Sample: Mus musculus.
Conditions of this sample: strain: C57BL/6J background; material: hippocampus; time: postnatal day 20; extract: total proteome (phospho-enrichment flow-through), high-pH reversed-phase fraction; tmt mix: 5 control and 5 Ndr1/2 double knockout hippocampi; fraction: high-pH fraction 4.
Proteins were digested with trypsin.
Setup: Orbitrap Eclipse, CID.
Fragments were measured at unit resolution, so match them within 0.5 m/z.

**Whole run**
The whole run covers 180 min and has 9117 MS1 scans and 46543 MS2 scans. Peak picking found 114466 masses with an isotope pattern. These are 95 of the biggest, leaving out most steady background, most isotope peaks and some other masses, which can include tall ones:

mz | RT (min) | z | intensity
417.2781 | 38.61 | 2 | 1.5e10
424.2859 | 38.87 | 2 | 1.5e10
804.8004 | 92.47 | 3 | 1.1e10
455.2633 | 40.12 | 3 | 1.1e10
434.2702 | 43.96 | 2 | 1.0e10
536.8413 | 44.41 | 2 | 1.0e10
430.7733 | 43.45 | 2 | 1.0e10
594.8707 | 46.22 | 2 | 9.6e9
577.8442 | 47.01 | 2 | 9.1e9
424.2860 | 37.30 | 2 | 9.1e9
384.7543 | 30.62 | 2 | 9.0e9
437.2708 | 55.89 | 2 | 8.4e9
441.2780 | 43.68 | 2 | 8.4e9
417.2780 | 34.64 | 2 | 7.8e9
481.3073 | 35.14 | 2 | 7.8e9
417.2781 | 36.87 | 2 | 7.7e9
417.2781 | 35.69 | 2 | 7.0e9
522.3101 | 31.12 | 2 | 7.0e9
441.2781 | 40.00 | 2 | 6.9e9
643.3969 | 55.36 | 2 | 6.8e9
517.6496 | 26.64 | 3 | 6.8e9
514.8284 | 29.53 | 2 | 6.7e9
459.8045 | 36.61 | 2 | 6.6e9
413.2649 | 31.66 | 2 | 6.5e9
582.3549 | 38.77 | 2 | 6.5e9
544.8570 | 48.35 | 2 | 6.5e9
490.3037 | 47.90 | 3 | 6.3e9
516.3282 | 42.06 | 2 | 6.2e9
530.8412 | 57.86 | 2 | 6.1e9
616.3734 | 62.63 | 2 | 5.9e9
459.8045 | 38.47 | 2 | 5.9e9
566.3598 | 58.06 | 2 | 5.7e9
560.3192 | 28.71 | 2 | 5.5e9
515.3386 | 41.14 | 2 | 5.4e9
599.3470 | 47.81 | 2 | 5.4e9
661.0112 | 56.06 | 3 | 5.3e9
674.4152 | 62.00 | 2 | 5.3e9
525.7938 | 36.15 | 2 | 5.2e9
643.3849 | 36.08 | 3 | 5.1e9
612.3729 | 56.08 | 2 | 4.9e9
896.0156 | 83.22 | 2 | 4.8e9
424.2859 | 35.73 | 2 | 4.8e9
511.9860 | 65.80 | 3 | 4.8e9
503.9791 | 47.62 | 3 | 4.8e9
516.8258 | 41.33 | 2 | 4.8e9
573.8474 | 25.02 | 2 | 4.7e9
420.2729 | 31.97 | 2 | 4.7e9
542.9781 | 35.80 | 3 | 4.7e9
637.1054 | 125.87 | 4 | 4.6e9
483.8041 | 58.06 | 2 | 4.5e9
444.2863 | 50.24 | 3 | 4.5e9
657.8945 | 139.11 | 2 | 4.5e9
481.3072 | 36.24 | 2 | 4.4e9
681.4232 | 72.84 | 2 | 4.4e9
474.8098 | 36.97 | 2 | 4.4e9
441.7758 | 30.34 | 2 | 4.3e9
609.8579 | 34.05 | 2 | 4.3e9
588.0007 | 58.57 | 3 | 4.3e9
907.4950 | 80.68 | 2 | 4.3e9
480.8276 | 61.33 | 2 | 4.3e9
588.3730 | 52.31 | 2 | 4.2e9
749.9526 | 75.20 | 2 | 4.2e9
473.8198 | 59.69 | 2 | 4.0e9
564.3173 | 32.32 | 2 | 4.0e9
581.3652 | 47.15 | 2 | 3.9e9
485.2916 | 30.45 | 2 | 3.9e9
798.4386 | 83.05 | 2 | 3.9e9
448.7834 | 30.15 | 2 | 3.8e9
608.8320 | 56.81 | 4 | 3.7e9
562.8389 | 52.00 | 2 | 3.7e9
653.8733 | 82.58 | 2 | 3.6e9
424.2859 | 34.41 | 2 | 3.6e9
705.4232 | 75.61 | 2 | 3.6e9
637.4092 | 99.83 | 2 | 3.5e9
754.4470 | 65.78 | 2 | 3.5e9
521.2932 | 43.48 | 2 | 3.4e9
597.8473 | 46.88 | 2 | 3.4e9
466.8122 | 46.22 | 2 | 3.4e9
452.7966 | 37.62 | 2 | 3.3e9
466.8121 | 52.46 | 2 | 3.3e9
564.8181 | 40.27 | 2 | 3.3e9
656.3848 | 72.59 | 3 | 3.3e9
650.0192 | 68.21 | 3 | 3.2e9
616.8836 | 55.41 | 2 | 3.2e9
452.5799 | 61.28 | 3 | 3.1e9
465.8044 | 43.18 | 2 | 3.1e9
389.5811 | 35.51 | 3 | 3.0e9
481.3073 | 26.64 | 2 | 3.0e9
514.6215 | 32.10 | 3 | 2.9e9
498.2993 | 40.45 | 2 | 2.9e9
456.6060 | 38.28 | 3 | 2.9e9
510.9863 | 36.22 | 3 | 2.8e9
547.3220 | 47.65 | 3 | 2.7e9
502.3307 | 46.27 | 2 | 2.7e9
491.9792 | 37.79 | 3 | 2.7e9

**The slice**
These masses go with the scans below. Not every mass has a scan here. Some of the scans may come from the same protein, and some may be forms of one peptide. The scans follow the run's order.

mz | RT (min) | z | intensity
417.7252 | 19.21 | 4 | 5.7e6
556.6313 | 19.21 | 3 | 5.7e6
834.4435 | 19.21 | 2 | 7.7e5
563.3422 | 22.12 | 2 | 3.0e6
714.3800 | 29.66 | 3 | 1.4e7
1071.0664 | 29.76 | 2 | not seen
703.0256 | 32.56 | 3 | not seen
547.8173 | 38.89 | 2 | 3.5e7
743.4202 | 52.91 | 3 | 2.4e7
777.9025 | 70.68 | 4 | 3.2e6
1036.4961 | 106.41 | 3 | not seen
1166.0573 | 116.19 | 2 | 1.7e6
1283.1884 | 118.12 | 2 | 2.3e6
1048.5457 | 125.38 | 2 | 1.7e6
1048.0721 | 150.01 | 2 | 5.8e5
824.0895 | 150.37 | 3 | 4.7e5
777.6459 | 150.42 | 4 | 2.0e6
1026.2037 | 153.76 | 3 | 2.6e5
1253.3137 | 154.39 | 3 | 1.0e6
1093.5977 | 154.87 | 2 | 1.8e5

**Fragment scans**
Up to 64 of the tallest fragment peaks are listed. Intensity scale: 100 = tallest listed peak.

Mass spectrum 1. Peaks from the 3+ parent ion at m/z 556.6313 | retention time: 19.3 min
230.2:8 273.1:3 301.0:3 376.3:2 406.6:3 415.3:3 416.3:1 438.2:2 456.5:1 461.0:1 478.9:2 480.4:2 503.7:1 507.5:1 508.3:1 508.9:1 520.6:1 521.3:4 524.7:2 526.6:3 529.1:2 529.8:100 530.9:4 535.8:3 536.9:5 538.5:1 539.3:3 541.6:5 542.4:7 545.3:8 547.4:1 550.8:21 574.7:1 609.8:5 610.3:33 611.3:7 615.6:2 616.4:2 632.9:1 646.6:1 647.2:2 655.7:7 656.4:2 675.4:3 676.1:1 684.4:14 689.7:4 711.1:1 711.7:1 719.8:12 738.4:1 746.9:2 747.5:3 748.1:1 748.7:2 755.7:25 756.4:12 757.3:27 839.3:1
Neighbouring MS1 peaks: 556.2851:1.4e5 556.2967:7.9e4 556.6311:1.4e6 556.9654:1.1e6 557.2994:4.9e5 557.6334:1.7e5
Annotated peaks:
529.8	y6^2
610.3	b4
550.8	precursor-18^3
684.4	y9^2
611.3	b4 iso1
415.3	y4^2
273.1	a1
301.0	b1
438.2	b2
ID: [+229.1629]-AHGDTQHC[+57.0215]RK[+229.1629] (confident, 99%)

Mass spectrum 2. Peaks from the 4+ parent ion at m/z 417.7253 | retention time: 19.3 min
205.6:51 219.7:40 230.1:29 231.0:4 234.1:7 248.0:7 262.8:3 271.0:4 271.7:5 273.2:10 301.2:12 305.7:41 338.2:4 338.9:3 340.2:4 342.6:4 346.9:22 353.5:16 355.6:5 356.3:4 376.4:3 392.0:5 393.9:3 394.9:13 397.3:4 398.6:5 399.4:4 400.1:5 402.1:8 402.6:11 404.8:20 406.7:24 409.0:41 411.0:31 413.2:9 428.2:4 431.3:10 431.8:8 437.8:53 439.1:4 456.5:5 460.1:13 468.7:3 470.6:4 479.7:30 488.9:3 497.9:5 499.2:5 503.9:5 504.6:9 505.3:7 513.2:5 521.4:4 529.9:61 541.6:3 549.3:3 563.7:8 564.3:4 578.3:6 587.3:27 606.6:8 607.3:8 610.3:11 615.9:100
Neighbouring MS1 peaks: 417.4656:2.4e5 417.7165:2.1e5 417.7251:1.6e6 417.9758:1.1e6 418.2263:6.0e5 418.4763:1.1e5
The same neutral mass as scan 1, at another charge and at about the same time. The peaks in common include that scan's b1, b4 and y6^2.
Annotated peaks:
615.9	y8^2
529.9	y6^2
305.7	b4^2
219.7	b2^2
411.0	y8^3
479.7	y5^2 or b7-18^2
587.3	y7^2
346.9	y3^2
301.2	b1
610.3	b4
273.2	a1
413.2	precursor-18^4
ID: [+229.1629]-AHGDTQHC[+57.0215]RK[+229.1629] (confident, 99%)

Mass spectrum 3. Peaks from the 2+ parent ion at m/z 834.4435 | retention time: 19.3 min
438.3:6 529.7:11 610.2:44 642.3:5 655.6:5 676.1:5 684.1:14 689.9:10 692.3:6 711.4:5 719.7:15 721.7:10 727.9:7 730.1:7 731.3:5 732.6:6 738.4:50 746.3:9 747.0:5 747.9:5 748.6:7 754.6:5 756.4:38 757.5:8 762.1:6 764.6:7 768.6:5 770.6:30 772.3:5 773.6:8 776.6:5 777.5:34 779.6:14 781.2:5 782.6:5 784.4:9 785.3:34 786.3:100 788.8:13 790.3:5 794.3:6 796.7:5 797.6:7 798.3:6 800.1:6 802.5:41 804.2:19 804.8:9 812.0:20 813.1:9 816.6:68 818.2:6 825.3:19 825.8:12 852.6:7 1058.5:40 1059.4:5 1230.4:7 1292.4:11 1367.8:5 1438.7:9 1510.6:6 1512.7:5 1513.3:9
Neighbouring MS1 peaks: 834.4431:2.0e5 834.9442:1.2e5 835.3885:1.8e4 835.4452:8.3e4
Same neutral mass as scan 1, at another charge and at about the same time. The peaks in common include scan 1's b2, b4, y6^2 and y9^2.
Annotated peaks:
610.2	b4
1058.5	y6
825.3	precursor-18^2
684.1	y9^2
529.7	y6^2
1292.4	b9
692.3	y3
438.3	b2
711.4	b5
1367.8	y9
1059.4	y6 iso1
ID: [+229.1629]-AHGDTQHC[+57.0215]RK[+229.1629] (probable, 95%)

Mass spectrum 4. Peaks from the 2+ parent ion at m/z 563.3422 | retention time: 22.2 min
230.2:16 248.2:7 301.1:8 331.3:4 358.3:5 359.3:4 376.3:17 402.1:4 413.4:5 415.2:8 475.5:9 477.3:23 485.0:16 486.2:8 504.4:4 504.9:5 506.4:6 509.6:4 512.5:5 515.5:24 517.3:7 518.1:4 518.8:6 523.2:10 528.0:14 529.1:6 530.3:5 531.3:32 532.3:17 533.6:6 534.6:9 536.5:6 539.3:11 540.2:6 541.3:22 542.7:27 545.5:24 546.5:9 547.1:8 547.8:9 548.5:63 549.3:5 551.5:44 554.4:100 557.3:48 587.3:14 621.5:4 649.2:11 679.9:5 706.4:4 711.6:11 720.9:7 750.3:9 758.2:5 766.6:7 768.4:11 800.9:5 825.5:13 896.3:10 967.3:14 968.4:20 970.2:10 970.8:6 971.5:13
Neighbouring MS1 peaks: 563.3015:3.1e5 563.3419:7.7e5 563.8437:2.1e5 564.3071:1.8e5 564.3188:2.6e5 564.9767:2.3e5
Annotated peaks:
554.4	precursor-18^2
477.3	y2
376.3	y1
825.5	y6
768.4	y5
649.2	b5
750.3	b6
301.1	b1
415.2	b3
413.4	y6^2
ID: [+229.1629]-AGGPHTK[+229.1629] (probable, 95%)

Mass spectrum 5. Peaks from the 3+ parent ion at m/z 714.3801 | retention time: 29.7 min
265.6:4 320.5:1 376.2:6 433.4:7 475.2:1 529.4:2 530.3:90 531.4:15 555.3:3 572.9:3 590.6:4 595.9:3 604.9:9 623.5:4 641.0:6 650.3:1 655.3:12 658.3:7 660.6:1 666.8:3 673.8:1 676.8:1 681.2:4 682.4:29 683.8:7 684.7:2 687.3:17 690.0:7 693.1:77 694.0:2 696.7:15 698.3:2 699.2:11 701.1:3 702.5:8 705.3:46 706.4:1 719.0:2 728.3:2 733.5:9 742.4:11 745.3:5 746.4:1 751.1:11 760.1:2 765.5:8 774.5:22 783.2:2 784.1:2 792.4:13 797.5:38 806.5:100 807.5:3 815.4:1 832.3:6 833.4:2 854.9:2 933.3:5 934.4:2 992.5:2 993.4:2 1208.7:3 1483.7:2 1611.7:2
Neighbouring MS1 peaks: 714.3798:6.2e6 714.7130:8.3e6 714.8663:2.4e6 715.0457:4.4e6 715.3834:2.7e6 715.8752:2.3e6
Annotated peaks:
806.5	b13^2
530.3	y3
705.3	y12^2
797.5	b13-18^2
531.4	y3 iso1
792.4	a5
655.3	b10^2
699.2	b11^2
742.4	b12^2
733.5	b12-18^2 or b4
604.9	b9^2
433.4	y2
690.0	b11-18^2
658.3	y4
832.3	y6
376.2	y1
745.3	y5
933.3	y7
265.6	y3^2
1208.7	b9
555.3	b8^2
595.9	b9-18^2
934.4	y7 iso1
1483.7	b12
1611.7	b13
833.4	y6 iso1
746.4	y5 iso1
ID: [+229.1629]-ERAM[+15.9949]STTSVTSSQPGK[+229.1629] (confident, 99%)

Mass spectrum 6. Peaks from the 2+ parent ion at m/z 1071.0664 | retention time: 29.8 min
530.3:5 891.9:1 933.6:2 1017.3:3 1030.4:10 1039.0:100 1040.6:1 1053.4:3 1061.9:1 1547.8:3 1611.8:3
Same neutral mass as scan 5, at another charge and at about the same time. Shared peaks include that scan's b13, y3 and y7.
Annotated peaks:
530.3	y3
1611.8	b13
933.6	y7
ID: [+229.1629]-ERAM[+15.9949]STTSVTSSQPGK[+229.1629] (possible, 60%) or something else (possible, 40%)

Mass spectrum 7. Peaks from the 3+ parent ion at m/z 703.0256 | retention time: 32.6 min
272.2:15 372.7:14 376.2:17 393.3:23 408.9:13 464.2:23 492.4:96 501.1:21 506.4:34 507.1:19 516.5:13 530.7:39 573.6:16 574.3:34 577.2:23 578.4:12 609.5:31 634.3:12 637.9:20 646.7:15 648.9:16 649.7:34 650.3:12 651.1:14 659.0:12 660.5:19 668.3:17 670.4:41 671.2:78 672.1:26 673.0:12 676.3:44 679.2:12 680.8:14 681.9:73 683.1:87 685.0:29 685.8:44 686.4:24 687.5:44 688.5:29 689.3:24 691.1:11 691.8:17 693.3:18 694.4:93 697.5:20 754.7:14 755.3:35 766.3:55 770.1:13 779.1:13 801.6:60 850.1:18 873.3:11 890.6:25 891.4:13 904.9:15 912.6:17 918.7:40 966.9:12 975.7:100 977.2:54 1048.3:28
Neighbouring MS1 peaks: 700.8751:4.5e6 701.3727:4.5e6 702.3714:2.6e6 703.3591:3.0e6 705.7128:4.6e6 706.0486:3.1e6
Annotated peaks:
801.6	b12^2
766.3	b11^2
687.5	y6-18
918.7	b14^2
530.7	b6^2
506.4	y4
609.5	b8^2
890.6	y8
577.2	y5
697.5	precursor-18^3
637.9	b9^2
850.1	b13^2
272.2	y2
891.4	y8 iso1
ID: [+229.1629]-TRQEWESAGQQAPHPR (confident, 99%)

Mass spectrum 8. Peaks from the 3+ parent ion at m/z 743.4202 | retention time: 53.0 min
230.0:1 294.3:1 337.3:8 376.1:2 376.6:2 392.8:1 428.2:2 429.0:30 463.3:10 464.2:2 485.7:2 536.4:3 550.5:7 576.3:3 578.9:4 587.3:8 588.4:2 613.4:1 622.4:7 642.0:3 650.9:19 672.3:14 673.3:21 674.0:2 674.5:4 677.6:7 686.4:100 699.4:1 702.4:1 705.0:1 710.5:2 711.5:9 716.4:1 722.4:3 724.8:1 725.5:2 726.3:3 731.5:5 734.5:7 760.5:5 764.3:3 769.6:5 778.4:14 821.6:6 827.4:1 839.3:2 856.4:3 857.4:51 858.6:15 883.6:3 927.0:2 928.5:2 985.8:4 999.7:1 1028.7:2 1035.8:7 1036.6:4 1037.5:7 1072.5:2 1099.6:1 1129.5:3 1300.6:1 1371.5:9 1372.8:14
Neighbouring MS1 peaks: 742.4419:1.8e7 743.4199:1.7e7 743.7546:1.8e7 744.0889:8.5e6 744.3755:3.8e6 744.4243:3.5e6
Annotated peaks:
857.4	y6
673.3	y4
858.6	y6 iso1
1372.8	y12
463.3	y2
587.3	b1
337.3	y4^2
734.5	b11^2
760.5	y5
985.8	y8
576.3	y3
1129.5	y10
588.4	b1 iso1
839.3	y6-18
725.5	b11-18^2
464.2	y2 iso1
ID: [+229.1629]-K[+229.1629]PGNNEGSGAPSPLSK[+229.1629] as its M+1 isotope (probable, 90%)

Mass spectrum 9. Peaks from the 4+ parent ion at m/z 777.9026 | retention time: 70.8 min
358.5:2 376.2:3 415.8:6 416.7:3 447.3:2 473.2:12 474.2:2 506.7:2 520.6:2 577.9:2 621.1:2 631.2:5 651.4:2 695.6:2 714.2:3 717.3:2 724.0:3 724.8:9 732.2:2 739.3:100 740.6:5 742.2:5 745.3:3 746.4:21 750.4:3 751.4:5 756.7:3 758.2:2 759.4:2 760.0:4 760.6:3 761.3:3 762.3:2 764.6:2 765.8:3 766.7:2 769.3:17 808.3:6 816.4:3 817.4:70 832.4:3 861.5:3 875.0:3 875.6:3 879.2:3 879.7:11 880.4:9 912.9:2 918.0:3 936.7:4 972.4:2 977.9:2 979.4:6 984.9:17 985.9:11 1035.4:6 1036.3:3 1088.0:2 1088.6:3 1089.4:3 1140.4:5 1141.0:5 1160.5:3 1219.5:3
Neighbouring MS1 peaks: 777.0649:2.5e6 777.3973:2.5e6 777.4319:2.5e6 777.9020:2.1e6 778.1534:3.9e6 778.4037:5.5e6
Annotated peaks:
739.3	y12^2
817.4	b10^2
984.9	b13-18^2
473.2	b2
879.7	y20^3
724.8	b15^3
1219.5	y10
474.2	b2 iso1
977.9	y16^2
ID: [+229.1629]-QDK[+229.1629]PINFSEDTRPSPC[+57.0215]YQLAQR (confident, 99%)

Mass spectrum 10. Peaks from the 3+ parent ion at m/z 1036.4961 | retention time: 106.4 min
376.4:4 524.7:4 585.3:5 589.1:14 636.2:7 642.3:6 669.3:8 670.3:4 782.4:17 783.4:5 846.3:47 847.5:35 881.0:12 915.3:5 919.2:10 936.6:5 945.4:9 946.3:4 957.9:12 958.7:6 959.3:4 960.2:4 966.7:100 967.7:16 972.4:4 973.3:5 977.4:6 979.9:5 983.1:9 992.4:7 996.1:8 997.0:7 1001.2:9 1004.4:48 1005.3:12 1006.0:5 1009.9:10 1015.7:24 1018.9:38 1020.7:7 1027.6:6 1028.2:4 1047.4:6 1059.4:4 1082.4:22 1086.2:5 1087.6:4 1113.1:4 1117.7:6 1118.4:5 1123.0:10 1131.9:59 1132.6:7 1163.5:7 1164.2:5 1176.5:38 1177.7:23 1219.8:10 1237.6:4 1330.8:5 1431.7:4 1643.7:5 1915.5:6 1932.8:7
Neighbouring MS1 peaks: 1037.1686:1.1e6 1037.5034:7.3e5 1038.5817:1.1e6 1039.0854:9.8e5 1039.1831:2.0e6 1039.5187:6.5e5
Annotated peaks:
966.7	y17^2
1131.9	b16^2
846.3	y8
1176.5	b7
1082.4	b15^2
782.4	b4
589.1	b7^2
881.0	b12^2
957.9	y17-17^2 or y17-18^2
1219.8	y21^2
1123.0	b16-17^2 or b16-18^2
945.4	y9
669.3	b3
1163.5	y20^2
636.2	y6
1047.4	b6
783.4	b4 iso1
1330.8	b20^2
1059.4	y10
670.3	b3 iso1
946.3	y9 iso1
ID: [+229.1629]-YYLIHQEPPENFQC[+57.0215]NVPLGMESGR (confident, 99%)

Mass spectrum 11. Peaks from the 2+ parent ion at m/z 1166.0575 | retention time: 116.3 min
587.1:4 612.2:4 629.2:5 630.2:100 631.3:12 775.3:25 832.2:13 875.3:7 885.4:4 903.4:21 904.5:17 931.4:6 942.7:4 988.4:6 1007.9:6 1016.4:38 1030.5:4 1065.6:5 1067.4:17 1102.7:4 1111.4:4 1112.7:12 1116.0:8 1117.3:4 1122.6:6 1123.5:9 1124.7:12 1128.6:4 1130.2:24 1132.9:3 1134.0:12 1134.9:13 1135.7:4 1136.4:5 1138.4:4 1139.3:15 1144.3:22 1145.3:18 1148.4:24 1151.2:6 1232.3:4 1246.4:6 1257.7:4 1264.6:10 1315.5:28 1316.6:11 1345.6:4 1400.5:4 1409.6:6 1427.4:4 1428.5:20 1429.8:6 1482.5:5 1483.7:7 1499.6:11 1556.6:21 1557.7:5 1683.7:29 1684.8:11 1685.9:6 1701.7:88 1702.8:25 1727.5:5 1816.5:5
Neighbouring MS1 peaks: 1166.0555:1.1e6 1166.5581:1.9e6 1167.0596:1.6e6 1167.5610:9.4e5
Annotated peaks:
630.2	b4
1701.7	y14
1016.4	b7
1683.7	y14-18
1315.5	y11
1702.8	y14 iso1
775.3	y7
903.4	b6
1556.6	b11
1428.5	y12
1067.4	y9
832.2	b5
631.3	b4 iso1
1316.6	y11 iso1
1499.6	y13
1684.8	y14-18 iso1
1264.6	b9
875.3	a6
1007.9	y17^2
988.4	a7
1409.6	b10-18
1557.7	b11 iso1
612.2	b4-18
885.4	b6-18
587.1	y5-17
ID: [+229.1629]-SPTDW[+15.9949]ALFTYEGNSNDIR (probable, 90%)

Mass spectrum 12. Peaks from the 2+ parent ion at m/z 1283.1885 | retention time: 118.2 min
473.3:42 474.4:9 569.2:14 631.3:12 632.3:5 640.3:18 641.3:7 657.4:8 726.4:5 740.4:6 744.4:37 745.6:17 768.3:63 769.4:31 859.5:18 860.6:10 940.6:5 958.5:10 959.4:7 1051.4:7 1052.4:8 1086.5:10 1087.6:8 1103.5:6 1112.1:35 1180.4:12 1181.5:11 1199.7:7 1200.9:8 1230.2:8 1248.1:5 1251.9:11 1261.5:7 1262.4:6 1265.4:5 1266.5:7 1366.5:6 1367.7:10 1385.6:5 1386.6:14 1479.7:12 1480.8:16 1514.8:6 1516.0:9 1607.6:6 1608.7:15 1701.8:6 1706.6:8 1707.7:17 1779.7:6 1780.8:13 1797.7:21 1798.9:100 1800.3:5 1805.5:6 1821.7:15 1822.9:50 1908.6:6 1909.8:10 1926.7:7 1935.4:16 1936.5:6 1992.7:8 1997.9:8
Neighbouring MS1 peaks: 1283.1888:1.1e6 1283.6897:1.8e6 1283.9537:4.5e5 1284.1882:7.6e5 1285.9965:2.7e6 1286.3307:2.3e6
Annotated peaks:
768.3	b5
473.3	y2
744.4	y5
769.4	b5 iso1
859.5	y6
640.3	b4
745.6	y5 iso1
569.2	b3
1780.8	y14-17
1479.7	b11
1180.4	b9
631.3	y4
1086.5	y8
1367.7	y10-18
860.6	y6 iso1
958.5	y7
474.4	y2 iso1
1087.6	y8 iso1
1051.4	b8
959.4	y7 iso1
1199.7	y9
641.3	b4 iso1
740.4	a5
1514.8	y11
1366.5	b10
1779.7	y14-18
1607.6	b12
726.4	y5-18
1385.6	y10
632.3	y4 iso1
ID: [+229.1629]-NPQAQPGEEWLQVDLGTPK[+229.1629] (confident, 99%)

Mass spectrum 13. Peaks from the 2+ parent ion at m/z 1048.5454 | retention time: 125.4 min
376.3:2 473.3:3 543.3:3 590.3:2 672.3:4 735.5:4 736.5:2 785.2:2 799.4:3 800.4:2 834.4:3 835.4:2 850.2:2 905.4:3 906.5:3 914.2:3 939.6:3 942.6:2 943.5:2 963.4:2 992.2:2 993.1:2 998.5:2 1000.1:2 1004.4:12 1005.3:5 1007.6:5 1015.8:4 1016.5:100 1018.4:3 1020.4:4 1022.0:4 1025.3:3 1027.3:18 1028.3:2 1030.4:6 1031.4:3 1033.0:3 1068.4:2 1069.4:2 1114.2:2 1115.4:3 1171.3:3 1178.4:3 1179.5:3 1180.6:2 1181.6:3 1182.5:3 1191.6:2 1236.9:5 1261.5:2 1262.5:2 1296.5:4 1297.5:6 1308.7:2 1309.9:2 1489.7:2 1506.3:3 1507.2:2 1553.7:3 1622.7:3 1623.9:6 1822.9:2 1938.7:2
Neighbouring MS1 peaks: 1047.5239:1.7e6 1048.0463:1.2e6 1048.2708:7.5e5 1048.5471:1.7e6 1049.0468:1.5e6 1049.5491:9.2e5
Annotated peaks:
1027.3	y6
1296.5	b9
1181.6	b8
834.4	b5
543.3	b3
799.4	y4
905.4	b6
914.2	y5
376.3	y1
1028.3	y6 iso1
1068.4	b7
835.4	b5 iso1
ID: [+229.1629]-LAEYQAYIDFEM[+15.9949]K[+229.1629] as its M+1 isotope (likely, 80%) or something else (unlikely, 20%)

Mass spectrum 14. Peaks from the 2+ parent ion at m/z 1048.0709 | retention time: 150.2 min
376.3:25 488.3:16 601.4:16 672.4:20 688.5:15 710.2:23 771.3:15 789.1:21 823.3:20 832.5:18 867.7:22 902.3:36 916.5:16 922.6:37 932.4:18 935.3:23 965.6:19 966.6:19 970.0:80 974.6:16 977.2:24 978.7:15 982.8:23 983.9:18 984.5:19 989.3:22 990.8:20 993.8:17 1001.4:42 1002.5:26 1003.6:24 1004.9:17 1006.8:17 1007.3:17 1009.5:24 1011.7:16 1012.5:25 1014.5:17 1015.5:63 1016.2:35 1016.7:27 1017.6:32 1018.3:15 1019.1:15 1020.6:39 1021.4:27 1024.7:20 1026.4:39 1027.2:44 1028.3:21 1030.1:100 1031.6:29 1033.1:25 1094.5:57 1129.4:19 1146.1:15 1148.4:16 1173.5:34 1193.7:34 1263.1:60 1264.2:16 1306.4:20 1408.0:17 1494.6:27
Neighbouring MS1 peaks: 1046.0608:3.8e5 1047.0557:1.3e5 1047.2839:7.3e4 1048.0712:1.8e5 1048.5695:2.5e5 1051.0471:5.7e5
Annotated peaks:
1094.5	y8
1001.4	b7
922.6	y6
902.3	b6
1193.7	y9
1173.5	b9
1494.6	y12
1002.5	b7 iso1
376.3	y1
710.2	y4
789.1	b5
1306.4	y10
823.3	y5
488.3	b2
601.4	b3
771.3	b5-18
688.5	b4
ID: [+229.1629]-EEISTLVGDVLSSC[+57.0215]K[+229.1629] (confident, 99%)

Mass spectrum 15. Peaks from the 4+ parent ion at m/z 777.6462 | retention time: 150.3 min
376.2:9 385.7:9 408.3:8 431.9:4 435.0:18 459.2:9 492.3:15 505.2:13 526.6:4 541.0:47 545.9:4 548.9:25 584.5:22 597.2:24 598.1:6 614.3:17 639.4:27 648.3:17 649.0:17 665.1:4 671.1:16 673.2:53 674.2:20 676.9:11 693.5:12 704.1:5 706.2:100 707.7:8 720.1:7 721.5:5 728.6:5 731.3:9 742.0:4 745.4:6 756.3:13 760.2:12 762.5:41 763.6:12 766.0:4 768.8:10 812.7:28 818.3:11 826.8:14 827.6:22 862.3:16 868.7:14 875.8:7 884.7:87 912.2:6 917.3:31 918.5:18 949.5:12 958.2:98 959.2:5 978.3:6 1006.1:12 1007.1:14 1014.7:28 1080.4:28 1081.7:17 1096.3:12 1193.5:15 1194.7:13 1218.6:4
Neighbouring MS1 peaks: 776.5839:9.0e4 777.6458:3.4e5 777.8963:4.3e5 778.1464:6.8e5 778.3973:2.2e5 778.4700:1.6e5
Annotated peaks:
706.2	y10^2
958.2	y14^2
884.7	y13^2
673.2	b4
541.0	b7^2
762.5	y11^2
917.3	b6
1080.4	b7
812.7	y18^3
1014.7	y15^2
548.9	y7^2
674.2	b4 iso1
918.5	b6 iso1
435.0	y5^2
648.3	y9^2
492.3	y6^2
1193.5	b8
868.7	y20^3 or y5
826.8	y12^2
505.2	b2
1096.3	y16^2 or y7
676.9	y15^3
731.3	y16^3
376.2	y1
ID: [+229.1629]-C[+57.0215]DPAPFYLFDEIDQALDAQHRK[+229.1629] (confident, 99%)

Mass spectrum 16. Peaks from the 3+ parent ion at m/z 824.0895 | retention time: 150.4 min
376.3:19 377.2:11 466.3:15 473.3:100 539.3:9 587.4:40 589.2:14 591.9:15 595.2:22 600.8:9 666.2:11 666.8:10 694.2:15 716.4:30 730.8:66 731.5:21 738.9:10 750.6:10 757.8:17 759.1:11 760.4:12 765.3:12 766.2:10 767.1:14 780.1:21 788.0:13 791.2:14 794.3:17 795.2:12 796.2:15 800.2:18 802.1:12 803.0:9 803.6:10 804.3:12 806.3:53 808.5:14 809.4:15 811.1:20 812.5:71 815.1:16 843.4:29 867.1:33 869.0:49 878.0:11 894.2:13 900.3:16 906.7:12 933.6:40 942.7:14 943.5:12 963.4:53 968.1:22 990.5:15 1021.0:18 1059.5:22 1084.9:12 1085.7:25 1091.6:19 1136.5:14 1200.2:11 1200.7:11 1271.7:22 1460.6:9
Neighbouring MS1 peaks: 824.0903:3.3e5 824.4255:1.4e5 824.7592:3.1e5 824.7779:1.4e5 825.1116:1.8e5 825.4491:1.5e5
Annotated peaks:
473.3	y2
812.5	b12-18^2 or y5-17
730.8	b11-18^2
869.0	b13-18^2
587.4	y3
933.6	b14-18^2
716.4	y4
376.3	y1
990.5	b15-18^2
942.7	b14^2
760.4	b5
878.0	b13^2
600.8	b9-18^2
ID: [+229.1629]-GITW[+15.9949]GEDTLMEYLENPK[+229.1629] (unlikely, 35%) or something else (likely, 65%)

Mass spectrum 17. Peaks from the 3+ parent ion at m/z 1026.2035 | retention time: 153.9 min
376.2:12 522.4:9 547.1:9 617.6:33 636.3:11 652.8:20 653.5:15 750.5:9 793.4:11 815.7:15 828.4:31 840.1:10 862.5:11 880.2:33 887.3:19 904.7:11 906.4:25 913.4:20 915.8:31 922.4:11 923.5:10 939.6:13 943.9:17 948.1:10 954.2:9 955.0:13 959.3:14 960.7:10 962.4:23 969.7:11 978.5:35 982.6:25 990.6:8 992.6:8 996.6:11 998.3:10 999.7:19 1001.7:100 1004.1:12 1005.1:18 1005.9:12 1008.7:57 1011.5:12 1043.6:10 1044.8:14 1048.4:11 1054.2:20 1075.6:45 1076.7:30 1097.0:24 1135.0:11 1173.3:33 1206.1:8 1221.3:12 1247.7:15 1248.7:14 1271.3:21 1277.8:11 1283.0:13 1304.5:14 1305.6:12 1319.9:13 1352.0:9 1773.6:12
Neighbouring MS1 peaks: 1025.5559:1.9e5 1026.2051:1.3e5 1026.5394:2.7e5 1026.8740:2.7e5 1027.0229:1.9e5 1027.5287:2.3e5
Annotated peaks:
1001.7	b16^2
1008.7	y16-18^2
1075.6	y7
978.5	y6
617.6	b8^2
880.2	b13^2
915.8	b14^2
1076.7	y7 iso1
906.4	b6
652.8	b9^2
913.4	y15-18^2
887.3	y14^2
943.9	b15^2
815.7	b12^2
1247.7	y9
1304.5	b9
1248.7	y9 iso1
1305.6	b9 iso1
376.2	y1
1221.3	b20^2
1277.8	b21^2
922.4	y15^2
793.4	b5
636.3	y3
1043.6	b7
547.1	b3
522.4	b7^2
992.6	b16-18^2
ID: [+229.1629]-DSDVFLHW[+3.9949]APVEEAGDPTQILFK[+229.1629] (probable, 90%)

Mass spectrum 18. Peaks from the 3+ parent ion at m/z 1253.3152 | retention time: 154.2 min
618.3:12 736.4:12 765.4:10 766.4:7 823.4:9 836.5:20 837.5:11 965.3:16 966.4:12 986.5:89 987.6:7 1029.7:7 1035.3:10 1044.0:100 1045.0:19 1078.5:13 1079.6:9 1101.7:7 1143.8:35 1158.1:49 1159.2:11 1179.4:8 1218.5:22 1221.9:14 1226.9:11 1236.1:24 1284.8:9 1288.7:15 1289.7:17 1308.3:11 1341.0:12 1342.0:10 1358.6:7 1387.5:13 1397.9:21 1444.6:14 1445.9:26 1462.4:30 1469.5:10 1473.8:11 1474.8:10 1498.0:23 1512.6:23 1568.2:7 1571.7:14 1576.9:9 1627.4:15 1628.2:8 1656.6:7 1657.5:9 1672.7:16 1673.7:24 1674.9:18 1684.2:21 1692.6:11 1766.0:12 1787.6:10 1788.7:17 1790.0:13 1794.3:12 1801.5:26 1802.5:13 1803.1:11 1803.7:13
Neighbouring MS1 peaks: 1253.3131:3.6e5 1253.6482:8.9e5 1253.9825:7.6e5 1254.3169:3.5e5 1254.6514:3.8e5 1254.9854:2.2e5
Annotated peaks:
1044.0	y17^2
986.5	b6 or y16^2
836.5	y6
965.3	y7
1672.7	b13
1288.7	y10
1444.6	b11
1078.5	y8 or b17^2
1341.0	b22^2
966.4	y7 iso1
618.3	y4
736.4	b4
837.5	y6 iso1
1473.8	y12
1787.6	b14
765.4	y5
1474.8	y12 iso1
823.4	b5
1656.6	b28^2
1358.6	y23^2
ID: [+229.1629]-YLTESYGTGQDIDDRIVEANPLLEAFGNAK[+229.1629] (confident, 99%)

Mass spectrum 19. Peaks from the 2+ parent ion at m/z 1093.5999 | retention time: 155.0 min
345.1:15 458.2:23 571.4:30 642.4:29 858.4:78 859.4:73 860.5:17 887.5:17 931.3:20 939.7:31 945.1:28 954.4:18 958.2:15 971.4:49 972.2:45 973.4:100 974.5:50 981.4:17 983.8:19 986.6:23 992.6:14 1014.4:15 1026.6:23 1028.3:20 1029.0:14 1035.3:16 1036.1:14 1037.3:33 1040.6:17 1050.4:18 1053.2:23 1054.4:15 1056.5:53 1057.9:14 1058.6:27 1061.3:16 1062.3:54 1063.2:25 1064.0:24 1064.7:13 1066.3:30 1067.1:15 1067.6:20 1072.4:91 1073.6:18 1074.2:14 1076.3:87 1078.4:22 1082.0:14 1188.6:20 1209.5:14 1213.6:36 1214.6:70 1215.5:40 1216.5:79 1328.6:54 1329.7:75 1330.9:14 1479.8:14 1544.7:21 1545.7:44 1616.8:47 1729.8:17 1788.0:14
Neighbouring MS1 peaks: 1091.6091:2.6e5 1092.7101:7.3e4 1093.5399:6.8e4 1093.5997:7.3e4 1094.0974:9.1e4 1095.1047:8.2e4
Annotated peaks:
973.4	b7
858.4	y7 or b6
1328.6	y11
974.5	b7 iso1
971.4	y8
1213.6	y10
571.4	b3
642.4	b4
458.2	b2
1544.7	y13
954.4	y8-17
345.1	b1
ID: [+229.1629]-DLLASEDIEIPTLFPQR (confident, 99%)

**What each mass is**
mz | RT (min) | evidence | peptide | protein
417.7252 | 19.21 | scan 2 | [+229.1629]-AHGDTQHC[+57.0215]RK[+229.1629] | Sart3
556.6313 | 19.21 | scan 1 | [+229.1629]-AHGDTQHC[+57.0215]RK[+229.1629] | Sart3
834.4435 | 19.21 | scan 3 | [+229.1629]-AHGDTQHC[+57.0215]RK[+229.1629] | Sart3
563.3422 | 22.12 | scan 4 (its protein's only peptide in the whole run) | [+229.1629]-AGGPHTK[+229.1629] | Dscaml1 (rests on one peptide)
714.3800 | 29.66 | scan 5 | [+229.1629]-ERAM[+15.9949]STTSVTSSQPGK[+229.1629] | Dbnl
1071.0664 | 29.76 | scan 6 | [+229.1629]-ERAM[+15.9949]STTSVTSSQPGK[+229.1629] (uncertain) | Dbnl, if the peptide is right
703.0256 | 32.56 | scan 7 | [+229.1629]-TRQEWESAGQQAPHPR | Dbnl
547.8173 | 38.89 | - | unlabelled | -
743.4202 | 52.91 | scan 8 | [+229.1629]-K[+229.1629]PGNNEGSGAPSPLSK[+229.1629] as its M+1 isotope | Snap91
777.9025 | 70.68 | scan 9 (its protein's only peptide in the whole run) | [+229.1629]-QDK[+229.1629]PINFSEDTRPSPC[+57.0215]YQLAQR | Mrpl38 (rests on one peptide)
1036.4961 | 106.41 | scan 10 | [+229.1629]-YYLIHQEPPENFQC[+57.0215]NVPLGMESGR | Nrp2
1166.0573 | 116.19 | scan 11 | [+229.1629]-SPTDW[+15.9949]ALFTYEGNSNDIR | Dbnl
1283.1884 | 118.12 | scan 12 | [+229.1629]-NPQAQPGEEWLQVDLGTPK[+229.1629] | Nrp2
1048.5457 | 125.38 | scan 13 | [+229.1629]-LAEYQAYIDFEM[+15.9949]K[+229.1629] as its M+1 isotope (uncertain) | Sart3, if the peptide is right
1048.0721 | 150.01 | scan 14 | [+229.1629]-EEISTLVGDVLSSC[+57.0215]K[+229.1629] | Thumpd3
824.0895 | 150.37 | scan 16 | [+229.1629]-GITW[+15.9949]GEDTLMEYLENPK[+229.1629] (only a guess) | Cycs, if the peptide is right
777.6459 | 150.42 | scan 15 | [+229.1629]-C[+57.0215]DPAPFYLFDEIDQALDAQHRK[+229.1629] | Smc3
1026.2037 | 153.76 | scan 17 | [+229.1629]-DSDVFLHW[+3.9949]APVEEAGDPTQILFK[+229.1629] | Tbc1d17
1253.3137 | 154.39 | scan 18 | [+229.1629]-YLTESYGTGQDIDDRIVEANPLLEAFGNAK[+229.1629] | Myo6
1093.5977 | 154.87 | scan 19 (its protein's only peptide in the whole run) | [+229.1629]-DLLASEDIEIPTLFPQR | Tom1l1 (rests on one peptide)

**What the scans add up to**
- Scans 5, 7 and 11: 3 peptides of Drebrin-like protein (Dbnl, Q62418). These scans cover residues 24-41, 251-266 and 273-288 of its 436 residues. Scan 6 may belong here too.
- Scans 10 and 12: 2 peptides of Neuropilin-2 (Nrp2, O35375). These scans cover residues 264-287 and 478-496 of its 931 residues.